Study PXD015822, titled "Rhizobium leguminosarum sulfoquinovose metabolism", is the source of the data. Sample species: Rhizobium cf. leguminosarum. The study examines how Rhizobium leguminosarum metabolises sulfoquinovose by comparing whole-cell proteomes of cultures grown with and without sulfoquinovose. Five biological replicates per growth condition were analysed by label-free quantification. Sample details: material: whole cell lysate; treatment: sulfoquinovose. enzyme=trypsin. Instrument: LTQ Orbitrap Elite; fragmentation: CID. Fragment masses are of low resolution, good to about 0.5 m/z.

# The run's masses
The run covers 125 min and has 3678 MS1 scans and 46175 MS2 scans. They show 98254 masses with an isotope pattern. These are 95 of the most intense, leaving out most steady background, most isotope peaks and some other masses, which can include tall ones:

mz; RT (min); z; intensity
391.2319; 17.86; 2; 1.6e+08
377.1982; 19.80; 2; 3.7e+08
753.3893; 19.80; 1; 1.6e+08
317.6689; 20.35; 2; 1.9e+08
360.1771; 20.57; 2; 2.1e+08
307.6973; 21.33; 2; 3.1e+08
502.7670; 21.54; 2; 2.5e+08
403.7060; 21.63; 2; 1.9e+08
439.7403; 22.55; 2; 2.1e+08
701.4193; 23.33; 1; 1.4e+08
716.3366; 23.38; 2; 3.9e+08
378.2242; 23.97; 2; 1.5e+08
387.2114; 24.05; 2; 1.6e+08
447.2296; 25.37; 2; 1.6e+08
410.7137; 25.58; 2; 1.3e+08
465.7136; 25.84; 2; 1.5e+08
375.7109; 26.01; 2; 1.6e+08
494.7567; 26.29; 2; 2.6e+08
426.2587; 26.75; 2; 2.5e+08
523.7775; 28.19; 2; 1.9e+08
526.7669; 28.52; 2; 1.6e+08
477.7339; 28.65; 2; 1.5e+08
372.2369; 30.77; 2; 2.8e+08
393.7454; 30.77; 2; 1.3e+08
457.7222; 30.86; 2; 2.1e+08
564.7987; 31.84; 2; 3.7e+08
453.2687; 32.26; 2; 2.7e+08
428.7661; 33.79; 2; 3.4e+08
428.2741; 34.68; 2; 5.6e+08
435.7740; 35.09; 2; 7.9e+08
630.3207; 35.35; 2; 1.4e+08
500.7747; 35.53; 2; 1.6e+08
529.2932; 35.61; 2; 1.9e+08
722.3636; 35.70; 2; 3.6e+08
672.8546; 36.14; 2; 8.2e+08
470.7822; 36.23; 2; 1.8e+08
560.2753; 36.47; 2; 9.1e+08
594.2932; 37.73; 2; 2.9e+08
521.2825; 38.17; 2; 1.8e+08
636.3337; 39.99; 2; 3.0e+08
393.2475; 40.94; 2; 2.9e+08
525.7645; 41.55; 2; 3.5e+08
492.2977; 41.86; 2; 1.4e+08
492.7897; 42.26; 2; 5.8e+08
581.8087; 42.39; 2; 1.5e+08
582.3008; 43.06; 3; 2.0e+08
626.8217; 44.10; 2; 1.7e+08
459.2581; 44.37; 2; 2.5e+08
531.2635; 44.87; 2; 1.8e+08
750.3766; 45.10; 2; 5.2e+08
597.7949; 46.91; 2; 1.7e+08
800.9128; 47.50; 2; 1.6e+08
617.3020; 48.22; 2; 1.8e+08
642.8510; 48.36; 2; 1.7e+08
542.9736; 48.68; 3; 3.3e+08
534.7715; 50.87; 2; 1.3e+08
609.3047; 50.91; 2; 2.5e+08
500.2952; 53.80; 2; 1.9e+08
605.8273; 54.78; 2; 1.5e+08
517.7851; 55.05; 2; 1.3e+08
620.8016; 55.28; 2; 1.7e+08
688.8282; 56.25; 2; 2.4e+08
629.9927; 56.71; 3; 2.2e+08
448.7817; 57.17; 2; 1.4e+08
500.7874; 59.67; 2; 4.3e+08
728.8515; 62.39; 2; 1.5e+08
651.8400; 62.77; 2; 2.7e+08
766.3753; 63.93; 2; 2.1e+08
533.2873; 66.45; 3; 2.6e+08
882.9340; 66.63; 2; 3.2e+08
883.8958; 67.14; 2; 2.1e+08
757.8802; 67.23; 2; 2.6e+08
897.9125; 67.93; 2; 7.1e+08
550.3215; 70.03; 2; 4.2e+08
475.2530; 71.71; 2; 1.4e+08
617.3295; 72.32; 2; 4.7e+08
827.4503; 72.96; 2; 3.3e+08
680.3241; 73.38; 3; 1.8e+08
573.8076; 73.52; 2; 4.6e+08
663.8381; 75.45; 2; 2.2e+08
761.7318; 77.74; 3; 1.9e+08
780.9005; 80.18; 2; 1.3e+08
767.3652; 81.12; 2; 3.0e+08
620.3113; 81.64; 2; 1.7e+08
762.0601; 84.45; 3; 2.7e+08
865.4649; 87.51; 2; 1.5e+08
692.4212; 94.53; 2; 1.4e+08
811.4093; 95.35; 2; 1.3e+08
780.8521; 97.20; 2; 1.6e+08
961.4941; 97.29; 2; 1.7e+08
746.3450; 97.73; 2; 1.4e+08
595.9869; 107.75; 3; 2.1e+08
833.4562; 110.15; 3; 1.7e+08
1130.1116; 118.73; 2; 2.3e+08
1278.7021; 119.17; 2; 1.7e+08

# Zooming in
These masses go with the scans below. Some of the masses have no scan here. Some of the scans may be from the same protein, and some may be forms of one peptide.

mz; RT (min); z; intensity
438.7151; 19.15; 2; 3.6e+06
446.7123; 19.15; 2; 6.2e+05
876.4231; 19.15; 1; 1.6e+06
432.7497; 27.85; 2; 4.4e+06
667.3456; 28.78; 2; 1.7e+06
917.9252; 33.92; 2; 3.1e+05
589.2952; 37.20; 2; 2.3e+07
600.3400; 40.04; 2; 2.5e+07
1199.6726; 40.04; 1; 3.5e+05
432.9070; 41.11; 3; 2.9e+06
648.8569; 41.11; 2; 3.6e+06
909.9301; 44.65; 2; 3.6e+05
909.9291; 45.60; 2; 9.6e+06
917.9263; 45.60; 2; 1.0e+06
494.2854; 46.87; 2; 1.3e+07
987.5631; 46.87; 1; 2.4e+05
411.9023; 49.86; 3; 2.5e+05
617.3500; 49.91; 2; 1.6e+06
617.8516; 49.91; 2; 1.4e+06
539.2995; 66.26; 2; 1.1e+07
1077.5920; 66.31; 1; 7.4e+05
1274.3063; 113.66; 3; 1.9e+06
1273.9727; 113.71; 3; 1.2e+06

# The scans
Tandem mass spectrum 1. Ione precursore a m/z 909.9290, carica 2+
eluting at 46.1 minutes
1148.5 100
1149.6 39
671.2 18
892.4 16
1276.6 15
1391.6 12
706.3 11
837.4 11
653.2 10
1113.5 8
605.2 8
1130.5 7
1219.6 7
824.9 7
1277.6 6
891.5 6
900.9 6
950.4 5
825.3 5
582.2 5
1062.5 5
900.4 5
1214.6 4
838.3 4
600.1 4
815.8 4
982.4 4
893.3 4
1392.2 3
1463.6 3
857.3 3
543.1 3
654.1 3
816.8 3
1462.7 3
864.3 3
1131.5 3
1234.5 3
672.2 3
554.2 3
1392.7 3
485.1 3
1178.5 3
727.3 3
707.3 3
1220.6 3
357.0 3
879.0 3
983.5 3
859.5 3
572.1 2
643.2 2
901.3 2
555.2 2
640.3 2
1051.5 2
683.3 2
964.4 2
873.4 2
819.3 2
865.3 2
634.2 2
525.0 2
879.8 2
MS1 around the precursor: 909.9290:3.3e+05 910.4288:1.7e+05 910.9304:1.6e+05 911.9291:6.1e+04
Peak identities:
y6	605.2
y7	706.3
y8	837.4
y9	950.4
y10	1051.5
y11	1148.5
y12	1219.6
y13	1276.6
y14	1391.6
y15	1462.7
y17^2	824.9
b8	671.2
b11	982.4
b12	1113.5
b13	1214.6
y8-H2O	819.3
y11-H2O	1130.5
b7-H2O	582.2
b8-H2O	653.2
b11-H2O	964.4
a8	643.2
precursor-H2O^2	900.9
b8-H2O 13C	654.1
b8 13C	672.2
y7 13C	707.3
y8 13C	838.3
b11 13C	983.5
y11 13C	1149.6
y12 13C	1220.6
y13 13C	1277.6
y15 13C	1463.6
Assignment: AVADADGAPTLMTGTGQDK
Reliability: 99%
Protein: ATP synthase gamma chain (atpG, A0A7Y2W783, Rhizobium laguerreae)

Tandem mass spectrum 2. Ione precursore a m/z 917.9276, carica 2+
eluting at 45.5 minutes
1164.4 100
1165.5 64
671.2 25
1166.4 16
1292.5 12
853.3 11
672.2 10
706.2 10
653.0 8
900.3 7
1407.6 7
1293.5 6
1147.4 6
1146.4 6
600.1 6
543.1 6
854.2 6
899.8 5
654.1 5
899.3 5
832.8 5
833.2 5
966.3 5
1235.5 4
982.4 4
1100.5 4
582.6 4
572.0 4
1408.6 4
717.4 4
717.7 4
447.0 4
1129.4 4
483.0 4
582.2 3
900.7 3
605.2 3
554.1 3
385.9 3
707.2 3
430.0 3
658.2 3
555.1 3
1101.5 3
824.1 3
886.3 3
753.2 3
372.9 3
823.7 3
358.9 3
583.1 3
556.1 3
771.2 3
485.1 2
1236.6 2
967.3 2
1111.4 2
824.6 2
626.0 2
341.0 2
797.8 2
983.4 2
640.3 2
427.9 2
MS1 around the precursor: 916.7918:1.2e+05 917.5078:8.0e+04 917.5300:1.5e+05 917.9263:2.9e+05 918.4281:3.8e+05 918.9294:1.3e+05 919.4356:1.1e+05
Compared with scan 1, this peptide measures about 16.00 Da heavier. Shared peaks include scan 1's b8, b11, y6 and y7. Moved by the same mass: that scan's b12 to 1129.4, y8 to 853.3, y9 to 966.3, y11 to 1164.4, y12 to 1235.5.
Peak identities:
y4	447.0
y6	605.2
y7	706.2
y8	853.3
y9	966.3
y11	1164.4
y12	1235.5
y13	1292.5
y14	1407.6
y17^2	832.8
b6	543.1
b7	600.1
b8	671.2
b11	982.4
b12	1129.4
y4-NH3	430.0
y11-H2O	1146.4
y11-NH3	1147.4
b7-H2O	582.2
b8-H2O	653.0
b12-H2O	1111.4
b8 13C	672.2
y7 13C	707.2
y8 13C	854.2
y9 13C	967.3
b11 13C	983.4
y11 13C	1165.5
y12 13C	1236.6
y13 13C	1293.5
y14 13C	1408.6
Assignment: AVADADGAPTLM[+15.9949]TGTGQDK
Reliability: 99%
Protein: ATP synthase gamma chain (atpG, A0A7Y2W783, Rhizobium laguerreae)

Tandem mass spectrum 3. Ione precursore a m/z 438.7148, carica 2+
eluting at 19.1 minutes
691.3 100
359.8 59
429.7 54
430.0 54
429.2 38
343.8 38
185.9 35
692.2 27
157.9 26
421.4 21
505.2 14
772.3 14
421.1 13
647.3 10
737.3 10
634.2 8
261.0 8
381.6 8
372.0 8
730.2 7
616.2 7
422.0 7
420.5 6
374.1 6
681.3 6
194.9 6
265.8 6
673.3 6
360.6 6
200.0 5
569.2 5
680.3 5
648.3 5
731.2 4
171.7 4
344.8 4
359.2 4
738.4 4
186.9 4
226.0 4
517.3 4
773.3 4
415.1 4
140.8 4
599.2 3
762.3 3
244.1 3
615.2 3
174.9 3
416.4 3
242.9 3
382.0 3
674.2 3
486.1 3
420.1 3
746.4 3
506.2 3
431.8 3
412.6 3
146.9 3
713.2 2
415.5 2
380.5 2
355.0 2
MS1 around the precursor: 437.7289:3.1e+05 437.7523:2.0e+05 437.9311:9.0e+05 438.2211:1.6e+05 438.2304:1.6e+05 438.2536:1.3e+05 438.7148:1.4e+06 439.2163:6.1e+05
Peak identities:
y2	261.0
y3	374.1
y4	505.2
y5	634.2
y6	691.3
y7	762.3
y7^2	381.6
b2	185.9
b3	242.9
b4	372.0
b7	730.2
y2-NH3	244.1
y6-H2O	673.3
b3-NH3	226.0
b4-NH3	355.0
b5-NH3	486.1
b6-NH3	599.2
b7-NH3	713.2
a2	157.9
precursor-H2O^2	429.7
y4 13C	506.2
y6 13C	692.2
Assignment: NAGEMINK
Reliability: 99%
Protein: ATP synthase gamma chain (atpG, A0A7Y2W783, Rhizobium laguerreae)

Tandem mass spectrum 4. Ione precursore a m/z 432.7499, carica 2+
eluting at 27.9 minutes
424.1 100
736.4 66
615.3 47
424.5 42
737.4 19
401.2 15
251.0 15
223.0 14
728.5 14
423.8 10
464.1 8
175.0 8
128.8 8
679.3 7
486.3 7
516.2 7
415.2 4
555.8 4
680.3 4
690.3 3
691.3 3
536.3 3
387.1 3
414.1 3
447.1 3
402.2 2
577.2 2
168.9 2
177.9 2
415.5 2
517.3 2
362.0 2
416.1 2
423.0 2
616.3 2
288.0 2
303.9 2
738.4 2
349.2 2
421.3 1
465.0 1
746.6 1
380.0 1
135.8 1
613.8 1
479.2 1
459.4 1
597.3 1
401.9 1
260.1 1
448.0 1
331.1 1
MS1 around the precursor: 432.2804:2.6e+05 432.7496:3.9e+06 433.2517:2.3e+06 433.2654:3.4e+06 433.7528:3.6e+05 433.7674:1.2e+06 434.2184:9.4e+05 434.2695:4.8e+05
Peak identities:
y1	175.0
y3	401.2
y4	516.2
y5	679.3
y6	736.4
b4	464.1
b5	577.2
b6	690.3
b2-NH3	168.9
b4-NH3	447.1
precursor-H2O^2	424.1
precursor-NH3^2	424.5
b4-NH3 13C	448.0
b4 13C	465.0
y4 13C	517.3
y5 13C	680.3
y6 13C	737.4
Assignment: KGYDILR
Reliability: 99%
Protein: ATP synthase gamma chain (atpG, A0A7Y2W783, Rhizobium laguerreae)

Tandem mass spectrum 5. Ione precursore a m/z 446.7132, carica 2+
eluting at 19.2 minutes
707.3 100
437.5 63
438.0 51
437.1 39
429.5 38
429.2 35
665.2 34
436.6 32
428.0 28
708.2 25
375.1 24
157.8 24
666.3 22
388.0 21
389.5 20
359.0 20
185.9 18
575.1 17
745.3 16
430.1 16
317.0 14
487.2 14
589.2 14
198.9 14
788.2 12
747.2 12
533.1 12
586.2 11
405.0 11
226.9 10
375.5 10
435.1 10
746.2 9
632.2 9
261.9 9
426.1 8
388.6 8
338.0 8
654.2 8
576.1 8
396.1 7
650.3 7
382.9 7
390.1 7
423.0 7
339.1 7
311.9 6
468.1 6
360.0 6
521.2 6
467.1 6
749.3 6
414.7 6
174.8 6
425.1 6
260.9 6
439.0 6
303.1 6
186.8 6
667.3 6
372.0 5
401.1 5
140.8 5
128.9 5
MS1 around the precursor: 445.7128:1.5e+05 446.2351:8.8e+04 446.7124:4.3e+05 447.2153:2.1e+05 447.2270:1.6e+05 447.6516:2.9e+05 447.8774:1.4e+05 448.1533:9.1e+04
Compared with scan 3, this peptide measures about 16.00 Da heavier. The peaks in common include that scan's b2 and b4. Shifted by that mass: that scan's y4 to 521.2, y5 to 650.3, y6 to 707.3.
Peak identities:
y4	521.2
y5	650.3
y6	707.3
b2	185.9
b4	372.0
b6	632.2
precursor-H2O^2	437.5
y6 13C	708.2
Assignment: NAGEM[+15.9949]INK
Reliability: 98%
Protein: ATP synthase gamma chain (atpG, A0A7Y2W783, Rhizobium laguerreae)

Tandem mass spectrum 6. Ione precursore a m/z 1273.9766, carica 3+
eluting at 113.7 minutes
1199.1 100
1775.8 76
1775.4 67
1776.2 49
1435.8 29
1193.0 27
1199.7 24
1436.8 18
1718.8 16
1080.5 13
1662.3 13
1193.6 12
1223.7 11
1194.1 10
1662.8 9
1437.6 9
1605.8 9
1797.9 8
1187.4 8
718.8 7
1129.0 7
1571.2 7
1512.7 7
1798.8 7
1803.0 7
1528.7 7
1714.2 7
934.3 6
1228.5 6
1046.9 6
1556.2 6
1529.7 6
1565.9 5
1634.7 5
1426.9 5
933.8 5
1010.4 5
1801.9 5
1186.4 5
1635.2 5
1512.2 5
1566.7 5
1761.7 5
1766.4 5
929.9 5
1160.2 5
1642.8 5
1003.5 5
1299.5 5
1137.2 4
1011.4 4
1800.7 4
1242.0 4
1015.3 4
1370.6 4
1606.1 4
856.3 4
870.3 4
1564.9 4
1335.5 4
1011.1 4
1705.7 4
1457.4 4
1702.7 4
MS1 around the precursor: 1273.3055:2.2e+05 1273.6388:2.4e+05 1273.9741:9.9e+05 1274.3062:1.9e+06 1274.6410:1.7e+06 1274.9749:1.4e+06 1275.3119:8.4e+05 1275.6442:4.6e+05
Peak identities:
y13	1435.8
y14	1564.9
y30^2	1605.8
b24^2	1193.0
b29^2	1426.9
b33^2	1662.3
b34^2	1718.8
y11 or b13	1223.7
y13 13C	1436.8
Assignment: LIPASAGAVQAEDAAHAGAVYEYEPDPASILEDLIPR
Reliability: 90%
Protein: ATP synthase gamma chain (atpG, A0A7Y2W783, Rhizobium laguerreae)

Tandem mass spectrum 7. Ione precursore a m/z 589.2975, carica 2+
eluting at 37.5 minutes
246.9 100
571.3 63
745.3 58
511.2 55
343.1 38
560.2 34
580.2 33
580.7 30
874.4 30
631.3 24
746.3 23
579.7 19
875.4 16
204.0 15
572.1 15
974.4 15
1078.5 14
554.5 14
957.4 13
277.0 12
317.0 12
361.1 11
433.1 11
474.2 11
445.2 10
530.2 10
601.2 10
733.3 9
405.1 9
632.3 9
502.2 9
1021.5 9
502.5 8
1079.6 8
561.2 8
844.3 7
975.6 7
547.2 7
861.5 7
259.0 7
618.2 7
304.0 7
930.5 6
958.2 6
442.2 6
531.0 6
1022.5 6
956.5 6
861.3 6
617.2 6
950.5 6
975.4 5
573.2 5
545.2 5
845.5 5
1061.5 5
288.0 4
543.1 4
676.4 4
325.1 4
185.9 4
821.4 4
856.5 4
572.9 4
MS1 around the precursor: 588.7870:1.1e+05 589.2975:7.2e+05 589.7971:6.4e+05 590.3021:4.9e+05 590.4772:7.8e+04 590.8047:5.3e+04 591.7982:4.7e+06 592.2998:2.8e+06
Peak identities:
y2	204.0
y3	317.0
y4	445.2
y5	560.2
y6	631.3
y7	745.3
y8	874.4
y9	1021.5
y9^2	511.2
y10	1078.5
b3	304.0
b4	433.1
b5	547.2
b6	618.2
b7	733.3
b8	861.5
b9	974.4
y5-NH3	543.1
y10-NH3	1061.5
b5-NH3	530.2
b6-NH3	601.2
b8-NH3	844.3
b9-H2O	956.5
b9-NH3	957.4
a4	405.1
precursor-H2O^2	580.2
y5 13C	561.2
y6 13C	632.3
y7 13C	746.3
y8 13C	875.4
b9-NH3 13C	958.2
b9 13C	975.4
y9 13C	1022.5
y10 13C	1079.6
Assignment: VGFENADQIGK
Reliability: 99%
Protein: ATP synthase gamma chain (atpG, A0A7Y2W783, Rhizobium laguerreae)

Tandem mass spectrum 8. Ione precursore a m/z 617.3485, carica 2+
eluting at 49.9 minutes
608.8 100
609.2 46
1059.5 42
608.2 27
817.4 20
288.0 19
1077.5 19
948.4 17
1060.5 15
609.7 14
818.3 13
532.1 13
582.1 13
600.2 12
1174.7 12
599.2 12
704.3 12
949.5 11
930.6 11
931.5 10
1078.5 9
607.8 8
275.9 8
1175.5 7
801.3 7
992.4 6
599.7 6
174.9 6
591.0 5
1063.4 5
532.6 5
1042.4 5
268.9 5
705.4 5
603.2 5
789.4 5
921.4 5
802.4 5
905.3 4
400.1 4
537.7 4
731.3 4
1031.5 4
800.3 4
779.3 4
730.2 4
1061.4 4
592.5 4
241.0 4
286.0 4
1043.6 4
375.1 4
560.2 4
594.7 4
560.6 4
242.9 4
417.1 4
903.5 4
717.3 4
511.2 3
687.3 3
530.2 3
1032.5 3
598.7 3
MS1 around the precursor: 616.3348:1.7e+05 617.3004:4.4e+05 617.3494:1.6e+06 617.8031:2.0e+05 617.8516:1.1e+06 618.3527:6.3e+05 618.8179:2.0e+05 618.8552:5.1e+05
Peak identities:
y1	174.9
y3	417.1
y7	801.3
y8	948.4
y9	1077.5
b6	704.3
b7	817.4
b8	930.6
b9	1059.5
y3-NH3	400.1
b6-NH3	687.3
b7-NH3	800.3
b9-NH3	1042.4
a7	789.4
a9	1031.5
precursor-H2O^2	608.8
precursor-NH3^2	609.2
b6 13C	705.4
b7 13C	818.3
y8 13C	949.5
y9 13C	1078.5
Assignment: REFASLIIER
Reliability: 99%
Protein: ATP synthase gamma chain (atpG, A0A7Y2W783, Rhizobium laguerreae)

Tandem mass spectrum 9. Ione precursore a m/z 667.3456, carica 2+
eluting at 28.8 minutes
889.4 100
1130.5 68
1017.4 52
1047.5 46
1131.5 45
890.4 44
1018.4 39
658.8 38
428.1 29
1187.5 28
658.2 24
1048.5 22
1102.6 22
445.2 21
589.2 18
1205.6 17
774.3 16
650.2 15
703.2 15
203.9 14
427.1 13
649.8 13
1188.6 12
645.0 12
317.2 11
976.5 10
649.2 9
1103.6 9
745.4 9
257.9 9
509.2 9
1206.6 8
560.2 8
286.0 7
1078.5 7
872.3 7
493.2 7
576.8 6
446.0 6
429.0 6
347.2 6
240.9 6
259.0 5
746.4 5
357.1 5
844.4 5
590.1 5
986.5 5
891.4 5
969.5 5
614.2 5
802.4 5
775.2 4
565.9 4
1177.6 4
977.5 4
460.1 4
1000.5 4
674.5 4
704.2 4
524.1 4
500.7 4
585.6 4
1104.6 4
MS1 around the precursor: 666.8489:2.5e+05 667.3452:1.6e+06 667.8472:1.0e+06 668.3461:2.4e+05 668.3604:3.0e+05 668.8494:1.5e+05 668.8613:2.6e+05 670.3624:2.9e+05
Against scan 7, the neutral mass is about 156.10 Da heavier. Shared peaks include scan 7's y3, y4, y5, y7 and y10. Moved by the same mass: scan 7's b3 to 460.1 (b4 here), b4 to 589.2 (b5 here), b5 to 703.2 (b6 here), b6 to 774.3 (b7 here), b7 to 889.4 (b8 here).
Peak identities:
y3	317.2
y4	445.2
y5	560.2
y7	745.4
y10	1078.5
y11	1177.6
b4	460.1
b5	589.2
b6	703.2
b7	774.3
b8	889.4
b9	1017.4
b9^2	509.2
b10	1130.5
b11	1187.5
y4-H2O	427.1
y4-NH3	428.1
y6-NH3	614.2
b8-NH3	872.3
b9-NH3	1000.5
precursor-H2O^2	658.8
y4-NH3 13C	429.0
y4 13C	446.0
b5 13C	590.1
b6 13C	704.2
b7 13C	775.2
b8 13C	890.4
b9 13C	1018.4
b10 13C	1131.5
b11 13C	1188.6
Assignment: RVGFENADQIGK
Reliability: 99%
Protein: ATP synthase gamma chain (atpG, A0A7Y2W783, Rhizobium laguerreae)

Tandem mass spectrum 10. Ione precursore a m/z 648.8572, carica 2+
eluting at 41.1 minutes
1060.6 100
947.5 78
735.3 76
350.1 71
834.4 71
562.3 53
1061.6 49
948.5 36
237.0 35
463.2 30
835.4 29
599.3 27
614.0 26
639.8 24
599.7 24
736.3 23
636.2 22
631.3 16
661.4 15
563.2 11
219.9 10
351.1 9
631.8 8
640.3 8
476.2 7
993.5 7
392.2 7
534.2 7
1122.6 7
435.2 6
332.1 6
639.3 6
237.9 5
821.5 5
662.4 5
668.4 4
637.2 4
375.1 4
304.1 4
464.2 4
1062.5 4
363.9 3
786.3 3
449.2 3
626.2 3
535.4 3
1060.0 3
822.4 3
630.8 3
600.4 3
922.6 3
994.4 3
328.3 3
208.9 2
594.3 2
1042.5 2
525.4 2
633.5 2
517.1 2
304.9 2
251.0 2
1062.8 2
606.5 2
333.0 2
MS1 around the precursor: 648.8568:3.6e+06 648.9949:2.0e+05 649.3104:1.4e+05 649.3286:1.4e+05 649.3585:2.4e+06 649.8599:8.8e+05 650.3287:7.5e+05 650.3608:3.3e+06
Peak identities:
y2	304.1
y3	375.1
y4	476.2
y5	636.2
y6	735.3
y7	834.4
y8	947.5
y9	1060.6
y10^2	599.3
b2	237.0
b3	350.1
b4	463.2
b5	562.3
b6	661.4
b7	821.5
b9	993.5
b10	1122.6
y9-H2O	1042.5
b3-H2O	332.1
a4	435.2
precursor-H2O^2	639.8
b3 13C	351.1
b4 13C	464.2
b5 13C	563.2
y5 13C	637.2
b6 13C	662.4
y6 13C	736.3
b7 13C	822.4
y7 13C	835.4
y8 13C	948.5
b9 13C	994.4
y9 13C	1061.6
Assignment: VHLLVVC[+57.0215]TAER
Reliability: 99%
Protein: ATP synthase gamma chain (atpG, A0A7Y2W783, Rhizobium laguerreae)

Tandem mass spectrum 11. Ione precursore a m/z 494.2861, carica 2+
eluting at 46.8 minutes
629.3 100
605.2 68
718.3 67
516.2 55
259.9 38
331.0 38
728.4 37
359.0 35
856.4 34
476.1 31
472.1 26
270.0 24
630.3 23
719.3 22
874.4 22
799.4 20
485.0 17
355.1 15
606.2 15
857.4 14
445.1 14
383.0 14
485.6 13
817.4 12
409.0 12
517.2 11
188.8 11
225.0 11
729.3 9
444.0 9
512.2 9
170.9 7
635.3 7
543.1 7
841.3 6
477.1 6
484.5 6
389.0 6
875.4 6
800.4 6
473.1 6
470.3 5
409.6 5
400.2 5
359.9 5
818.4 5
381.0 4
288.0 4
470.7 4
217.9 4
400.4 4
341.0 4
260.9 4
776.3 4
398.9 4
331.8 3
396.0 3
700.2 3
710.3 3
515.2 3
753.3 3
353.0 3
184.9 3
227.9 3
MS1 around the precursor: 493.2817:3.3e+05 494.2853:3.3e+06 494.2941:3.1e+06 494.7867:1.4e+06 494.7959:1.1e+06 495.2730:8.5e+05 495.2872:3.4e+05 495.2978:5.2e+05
Peak identities:
y2	217.9
y3	331.0
y4	445.1
y5	516.2
y6	629.3
y7	728.4
y8	799.4
y8^2	400.2
y9	856.4
b2	188.8
b3	259.9
b4	359.0
b5	472.1
b6	543.1
b9	841.3
y7-H2O	710.3
b2-H2O	170.9
b4-H2O	341.0
b8-NH3	753.3
a6	515.2
precursor-H2O^2	485.0
b4 13C	359.9
b5 13C	473.1
y5 13C	517.2
y6 13C	630.3
y7 13C	729.3
y8 13C	800.4
y9 13C	857.4
Assignment: MGAVLANIAK
Reliability: 99%
Protein: ATP synthase gamma chain (atpG, A0A7Y2W783, Rhizobium laguerreae)

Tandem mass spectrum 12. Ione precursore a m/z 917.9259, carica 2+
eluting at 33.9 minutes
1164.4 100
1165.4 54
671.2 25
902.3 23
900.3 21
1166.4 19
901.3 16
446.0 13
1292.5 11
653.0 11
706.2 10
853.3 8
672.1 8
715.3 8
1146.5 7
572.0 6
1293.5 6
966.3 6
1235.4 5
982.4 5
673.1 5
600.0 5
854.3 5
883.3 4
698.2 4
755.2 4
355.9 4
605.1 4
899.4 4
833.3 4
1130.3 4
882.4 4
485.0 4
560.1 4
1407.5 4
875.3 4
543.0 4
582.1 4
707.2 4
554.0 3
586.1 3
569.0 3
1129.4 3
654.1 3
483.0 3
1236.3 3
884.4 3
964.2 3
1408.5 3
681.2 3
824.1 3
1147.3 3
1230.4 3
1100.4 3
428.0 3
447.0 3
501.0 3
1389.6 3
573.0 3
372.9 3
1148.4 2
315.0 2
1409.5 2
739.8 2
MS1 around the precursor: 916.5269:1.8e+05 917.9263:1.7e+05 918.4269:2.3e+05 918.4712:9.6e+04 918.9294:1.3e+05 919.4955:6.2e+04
Same precursor as scan 2, but 12 min earlier. Recurring here: that scan's y6, y7, y8, y9, y11, y12, y13 and y14.
Peak identities:
y6	605.1
y7	706.2
y8	853.3
y9	966.3
y11	1164.4
y12	1235.4
y13	1292.5
y14	1407.5
y15^2	739.8
y18^2	882.4
b5	428.0
b6	543.0
b7	600.0
b8	671.2
b11	982.4
b12	1129.4
b13	1230.4
y11-H2O	1146.5
y14-H2O	1389.6
b7-H2O	582.1
b8-H2O	653.0
a7	572.0
b8 13C	672.1
y7 13C	707.2
y8 13C	854.3
y11 13C	1165.4
y12 13C	1236.3
y13 13C	1293.5
y14 13C	1408.5
Assignment: AVADADGAPTLM[+15.9949]TGTGQDK
Reliability: 99%
Protein: ATP synthase gamma chain (atpG, A0A7Y2W783, Rhizobium laguerreae)

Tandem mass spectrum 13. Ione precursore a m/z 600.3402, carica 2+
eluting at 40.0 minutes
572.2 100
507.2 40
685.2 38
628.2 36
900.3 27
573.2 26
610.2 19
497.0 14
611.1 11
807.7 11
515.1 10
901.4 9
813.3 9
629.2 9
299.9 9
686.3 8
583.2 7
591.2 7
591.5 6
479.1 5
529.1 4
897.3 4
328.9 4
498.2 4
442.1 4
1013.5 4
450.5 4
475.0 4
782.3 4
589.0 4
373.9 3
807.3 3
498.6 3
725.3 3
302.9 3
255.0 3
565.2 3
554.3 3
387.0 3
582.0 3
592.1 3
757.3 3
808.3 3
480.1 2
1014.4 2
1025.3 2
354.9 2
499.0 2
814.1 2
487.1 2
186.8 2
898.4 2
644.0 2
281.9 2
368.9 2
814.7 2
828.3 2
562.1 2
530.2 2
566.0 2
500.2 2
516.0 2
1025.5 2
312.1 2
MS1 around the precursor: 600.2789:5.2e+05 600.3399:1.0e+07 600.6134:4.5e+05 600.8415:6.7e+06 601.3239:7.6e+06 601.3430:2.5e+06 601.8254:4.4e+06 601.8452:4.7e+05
Peak identities:
y2	302.9
y3	373.9
y4	475.0
y5	572.2
y6	685.2
y7	813.3
y8	900.3
y9	1013.5
y9^2	507.2
b2	186.8
b3	299.9
b4	387.0
b5	515.1
b6	628.2
b7	725.3
b9	897.3
b10	1025.3
b5-H2O	497.0
b6-H2O	610.2
a5	487.1
precursor-H2O^2	591.2
b5 13C	516.0
y5 13C	573.2
b6 13C	629.2
y6 13C	686.3
b9 13C	898.4
y8 13C	901.4
y9 13C	1014.4
Assignment: SVISQIPTAQR
Reliability: 99%
Protein: ATP synthase gamma chain (atpG, A0A7Y2W783, Rhizobium laguerreae)

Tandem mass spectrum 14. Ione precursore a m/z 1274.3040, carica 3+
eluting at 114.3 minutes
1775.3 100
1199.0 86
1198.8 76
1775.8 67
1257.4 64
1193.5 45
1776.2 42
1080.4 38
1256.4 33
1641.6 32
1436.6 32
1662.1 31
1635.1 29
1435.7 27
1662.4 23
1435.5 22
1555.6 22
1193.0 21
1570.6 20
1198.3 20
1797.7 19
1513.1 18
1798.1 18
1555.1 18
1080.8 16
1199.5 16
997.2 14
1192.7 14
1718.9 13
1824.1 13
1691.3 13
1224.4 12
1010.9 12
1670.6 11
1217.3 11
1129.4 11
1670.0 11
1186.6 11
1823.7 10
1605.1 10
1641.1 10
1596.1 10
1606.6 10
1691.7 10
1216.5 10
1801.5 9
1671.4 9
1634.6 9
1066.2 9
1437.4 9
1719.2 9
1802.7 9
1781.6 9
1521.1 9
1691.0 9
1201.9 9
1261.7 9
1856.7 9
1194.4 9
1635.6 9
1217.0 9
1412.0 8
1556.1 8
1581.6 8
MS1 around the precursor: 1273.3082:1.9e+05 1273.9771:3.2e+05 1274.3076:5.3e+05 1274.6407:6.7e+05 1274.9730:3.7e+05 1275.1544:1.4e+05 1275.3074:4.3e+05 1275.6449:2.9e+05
Relative to scan 6, the neutral mass is about 0.98 Da heavier. The peaks in common include scan 6's b24^2, b33^2, b34^2 and y13.
Peak identities:
y13	1435.7
y28^2	1521.1
y29^2	1570.6
y30^2	1606.6
y31^2	1635.1
y32^2	1670.6
y35^2	1797.7
y35^3	1199.0
b13	1224.4
b23^2	1129.4
b24^2	1193.5
b32^2	1605.1
b33^2	1662.4
b34^2	1718.9
b35^2	1775.3
b36^2	1824.1
Assignment: LIPASAGAVQ[+0.9840]AEDAAHAGAVYEYEPDPASILEDLIPR
Reliability: 60%
Protein: ATP synthase gamma chain (atpG, A0A7Y2W783, Rhizobium laguerreae), if the peptide is right

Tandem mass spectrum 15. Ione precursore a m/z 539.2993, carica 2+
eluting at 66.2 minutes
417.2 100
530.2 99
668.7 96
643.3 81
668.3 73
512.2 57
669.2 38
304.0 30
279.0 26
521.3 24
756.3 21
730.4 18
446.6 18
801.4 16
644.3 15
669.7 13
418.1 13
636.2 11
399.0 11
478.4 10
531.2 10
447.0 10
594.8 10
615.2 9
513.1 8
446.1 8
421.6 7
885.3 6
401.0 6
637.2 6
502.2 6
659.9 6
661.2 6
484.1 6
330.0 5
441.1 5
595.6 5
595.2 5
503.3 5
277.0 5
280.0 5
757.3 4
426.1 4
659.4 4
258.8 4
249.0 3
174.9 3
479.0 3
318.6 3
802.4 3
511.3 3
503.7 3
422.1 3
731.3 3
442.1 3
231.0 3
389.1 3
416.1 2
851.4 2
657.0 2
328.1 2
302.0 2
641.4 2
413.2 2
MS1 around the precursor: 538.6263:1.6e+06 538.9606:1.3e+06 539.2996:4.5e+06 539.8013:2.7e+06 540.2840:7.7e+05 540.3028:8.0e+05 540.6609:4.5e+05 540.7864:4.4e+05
Against scan 8, this peptide measures about 156.10 Da lighter. Recurring here: scan 8's y3 and y7. Shifted by that mass: that scan's b7 to 661.2 (b6 here).
Peak identities:
y2	304.0
y3	417.2
y5	643.3
y6	730.4
y7	801.4
b2	277.0
b6	661.2
y3-H2O	399.0
b3-H2O	330.0
b7-H2O	756.3
b8-H2O	885.3
a2	249.0
y3 13C	418.1
y5 13C	644.3
y6 13C	731.3
b7-H2O 13C	757.3
y7 13C	802.4
Assignment: EFASLIIER
Reliability: 99%
Protein: ATP synthase gamma chain (atpG, A0A7Y2W783, Rhizobium laguerreae)

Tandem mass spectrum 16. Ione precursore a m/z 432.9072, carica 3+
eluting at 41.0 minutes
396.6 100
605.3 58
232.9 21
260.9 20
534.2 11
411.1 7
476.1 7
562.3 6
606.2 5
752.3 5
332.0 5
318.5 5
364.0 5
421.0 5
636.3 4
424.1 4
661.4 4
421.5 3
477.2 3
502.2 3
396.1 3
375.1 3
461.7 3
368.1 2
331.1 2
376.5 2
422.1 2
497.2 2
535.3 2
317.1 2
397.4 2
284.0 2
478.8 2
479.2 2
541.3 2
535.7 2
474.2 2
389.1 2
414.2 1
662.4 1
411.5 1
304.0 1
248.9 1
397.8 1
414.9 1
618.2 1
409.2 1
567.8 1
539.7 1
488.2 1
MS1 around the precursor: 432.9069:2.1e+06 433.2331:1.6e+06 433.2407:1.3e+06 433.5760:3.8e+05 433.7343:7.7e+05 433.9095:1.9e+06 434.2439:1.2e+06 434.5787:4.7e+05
The same neutral mass as scan 10, in a different charge state and at about the same time. The peaks in common include scan 10's b5, b6, y3, y4 and y5.
Peak identities:
y3	375.1
y4	476.1
y5	636.3
y6^2	368.1
b5	562.3
b6	661.4
b6^2	331.1
b7^2	411.1
b8^2	461.7
b9^2	497.2
a5	534.2
y4 13C	477.2
b6 13C	662.4
Assignment: VHLLVVC[+57.0215]TAER
Reliability: 90%
Protein: ATP synthase gamma chain (atpG, A0A7Y2W783, Rhizobium laguerreae)

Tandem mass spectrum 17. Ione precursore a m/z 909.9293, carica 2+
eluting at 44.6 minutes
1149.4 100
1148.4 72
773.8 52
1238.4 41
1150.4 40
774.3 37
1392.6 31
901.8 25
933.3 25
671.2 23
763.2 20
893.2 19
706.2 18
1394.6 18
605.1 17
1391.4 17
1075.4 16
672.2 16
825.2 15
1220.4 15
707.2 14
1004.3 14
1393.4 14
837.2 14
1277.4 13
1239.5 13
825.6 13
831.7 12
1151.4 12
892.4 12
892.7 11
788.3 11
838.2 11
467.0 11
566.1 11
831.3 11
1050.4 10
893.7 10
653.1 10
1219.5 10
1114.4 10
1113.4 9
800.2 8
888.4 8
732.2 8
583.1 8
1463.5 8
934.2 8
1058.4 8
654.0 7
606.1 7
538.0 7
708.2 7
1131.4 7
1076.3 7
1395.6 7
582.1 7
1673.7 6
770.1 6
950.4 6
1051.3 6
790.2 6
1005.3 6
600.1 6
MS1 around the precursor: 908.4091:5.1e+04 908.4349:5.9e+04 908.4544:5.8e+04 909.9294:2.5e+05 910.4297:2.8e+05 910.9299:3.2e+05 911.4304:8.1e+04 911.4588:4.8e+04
The same precursor as scan 1. Shared peaks include that scan's y6, y7, y8, y9, y11, y12, y14 and y17^2.
Peak identities:
y6	605.1
y7	706.2
y8	837.2
y9	950.4
y11	1148.4
y12	1219.5
y14	1391.4
y15^2	732.2
y17^2	825.2
b7	600.1
b8	671.2
b12	1113.4
y9-NH3	933.3
y11-NH3	1131.4
b7-H2O	582.1
b7-NH3	583.1
b8-H2O	653.1
y6 13C	606.1
y9-NH3 13C	934.2
Assignment: AVADADGAPTLMTGTGQDK
Reliability: 99%
Protein: ATP synthase gamma chain (atpG, A0A7Y2W783, Rhizobium laguerreae)

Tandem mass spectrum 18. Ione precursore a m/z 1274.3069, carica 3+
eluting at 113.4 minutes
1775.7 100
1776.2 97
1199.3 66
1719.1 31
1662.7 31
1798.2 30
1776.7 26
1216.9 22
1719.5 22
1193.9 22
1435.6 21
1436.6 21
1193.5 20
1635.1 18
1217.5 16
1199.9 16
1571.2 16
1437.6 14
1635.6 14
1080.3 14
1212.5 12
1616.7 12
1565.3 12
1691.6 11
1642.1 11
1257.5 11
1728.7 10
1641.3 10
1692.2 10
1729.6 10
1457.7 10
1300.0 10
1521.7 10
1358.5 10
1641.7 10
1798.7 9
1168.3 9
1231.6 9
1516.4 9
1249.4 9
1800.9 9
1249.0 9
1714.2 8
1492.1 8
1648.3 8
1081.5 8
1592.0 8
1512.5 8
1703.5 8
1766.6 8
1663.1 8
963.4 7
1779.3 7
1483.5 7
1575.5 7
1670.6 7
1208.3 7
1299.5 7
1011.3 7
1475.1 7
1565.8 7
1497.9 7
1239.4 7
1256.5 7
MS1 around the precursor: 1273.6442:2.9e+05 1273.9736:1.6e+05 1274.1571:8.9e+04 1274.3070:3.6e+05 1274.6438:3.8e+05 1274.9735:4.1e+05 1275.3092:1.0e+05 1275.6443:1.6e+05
Peak identities: no assignments
Assignment: no reliable match

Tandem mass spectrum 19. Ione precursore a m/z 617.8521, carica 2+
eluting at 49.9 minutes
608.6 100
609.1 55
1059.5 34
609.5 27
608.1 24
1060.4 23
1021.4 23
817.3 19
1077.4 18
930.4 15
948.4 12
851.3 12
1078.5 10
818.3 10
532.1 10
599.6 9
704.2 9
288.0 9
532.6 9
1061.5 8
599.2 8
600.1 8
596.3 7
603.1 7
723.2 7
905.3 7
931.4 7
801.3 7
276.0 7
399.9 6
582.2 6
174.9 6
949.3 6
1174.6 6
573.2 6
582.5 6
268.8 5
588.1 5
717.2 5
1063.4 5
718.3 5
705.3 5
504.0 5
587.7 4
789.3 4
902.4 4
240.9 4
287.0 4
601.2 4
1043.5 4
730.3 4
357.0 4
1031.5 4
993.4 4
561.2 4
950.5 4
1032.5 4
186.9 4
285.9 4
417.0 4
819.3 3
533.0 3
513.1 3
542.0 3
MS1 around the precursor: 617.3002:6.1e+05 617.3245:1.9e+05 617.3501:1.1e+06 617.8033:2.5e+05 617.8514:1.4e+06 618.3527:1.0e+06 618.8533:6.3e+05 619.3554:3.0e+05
Peak identities:
y1	174.9
y3	417.0
y6	730.3
y7	801.3
y8	948.4
y9	1077.4
b4	504.0
b6	704.2
b7	817.3
b8	930.4
b9	1059.5
y2-NH3	287.0
y4-NH3	513.1
b5-H2O	573.2
a7	789.3
a8	902.4
a9	1031.5
precursor-H2O^2	608.6
precursor-NH3^2	609.1
b6 13C	705.3
b7 13C	818.3
y8 13C	949.3
y9 13C	1078.5
Assignment: REFASLIIER as its M+1 isotope
Reliability: 99%
Protein: ATP synthase gamma chain (atpG, A0A7Y2W783, Rhizobium laguerreae)

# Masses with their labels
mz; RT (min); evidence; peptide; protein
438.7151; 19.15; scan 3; NAGEMINK; atpG
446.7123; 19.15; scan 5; NAGEM[+15.9949]INK; atpG
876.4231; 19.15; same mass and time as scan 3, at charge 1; NAGEMINK; atpG
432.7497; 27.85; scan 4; KGYDILR; atpG
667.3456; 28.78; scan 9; RVGFENADQIGK; atpG
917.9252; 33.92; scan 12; AVADADGAPTLM[+15.9949]TGTGQDK; atpG
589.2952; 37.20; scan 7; VGFENADQIGK; atpG
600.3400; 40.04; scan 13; SVISQIPTAQR; atpG
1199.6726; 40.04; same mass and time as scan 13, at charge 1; SVISQIPTAQR; atpG
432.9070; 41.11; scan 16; VHLLVVC[+57.0215]TAER; atpG
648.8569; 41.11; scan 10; VHLLVVC[+57.0215]TAER; atpG
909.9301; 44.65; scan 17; AVADADGAPTLMTGTGQDK; atpG
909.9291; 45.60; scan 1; AVADADGAPTLMTGTGQDK; atpG
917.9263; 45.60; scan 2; AVADADGAPTLM[+15.9949]TGTGQDK; atpG
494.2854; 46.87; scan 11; MGAVLANIAK; atpG
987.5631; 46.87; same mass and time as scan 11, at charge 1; MGAVLANIAK; atpG
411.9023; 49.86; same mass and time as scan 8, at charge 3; REFASLIIER; atpG
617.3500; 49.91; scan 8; REFASLIIER; atpG
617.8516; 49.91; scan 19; REFASLIIER as its M+1 isotope; atpG
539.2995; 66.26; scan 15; EFASLIIER; atpG
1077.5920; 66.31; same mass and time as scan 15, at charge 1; EFASLIIER; atpG
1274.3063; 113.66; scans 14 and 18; LIPASAGAVQ[+0.9840]AEDAAHAGAVYEYEPDPASILEDLIPR (uncertain); atpG, if the peptide is right
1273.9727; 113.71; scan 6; LIPASAGAVQAEDAAHAGAVYEYEPDPASILEDLIPR; atpG

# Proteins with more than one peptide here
- Scans 1, 2, 3, 4, 5, 6, 7, 8, 9, 10, 11, 12, 13, 15, 16, 17 and 19: 11 peptides of ATP synthase gamma chain (atpG, A0A7Y2W783, Rhizobium laguerreae). These scans cover residues 49-88, 124-140, 148-159, 182-229 and 260-267 of its 294 residues. Scan 14 may belong here too.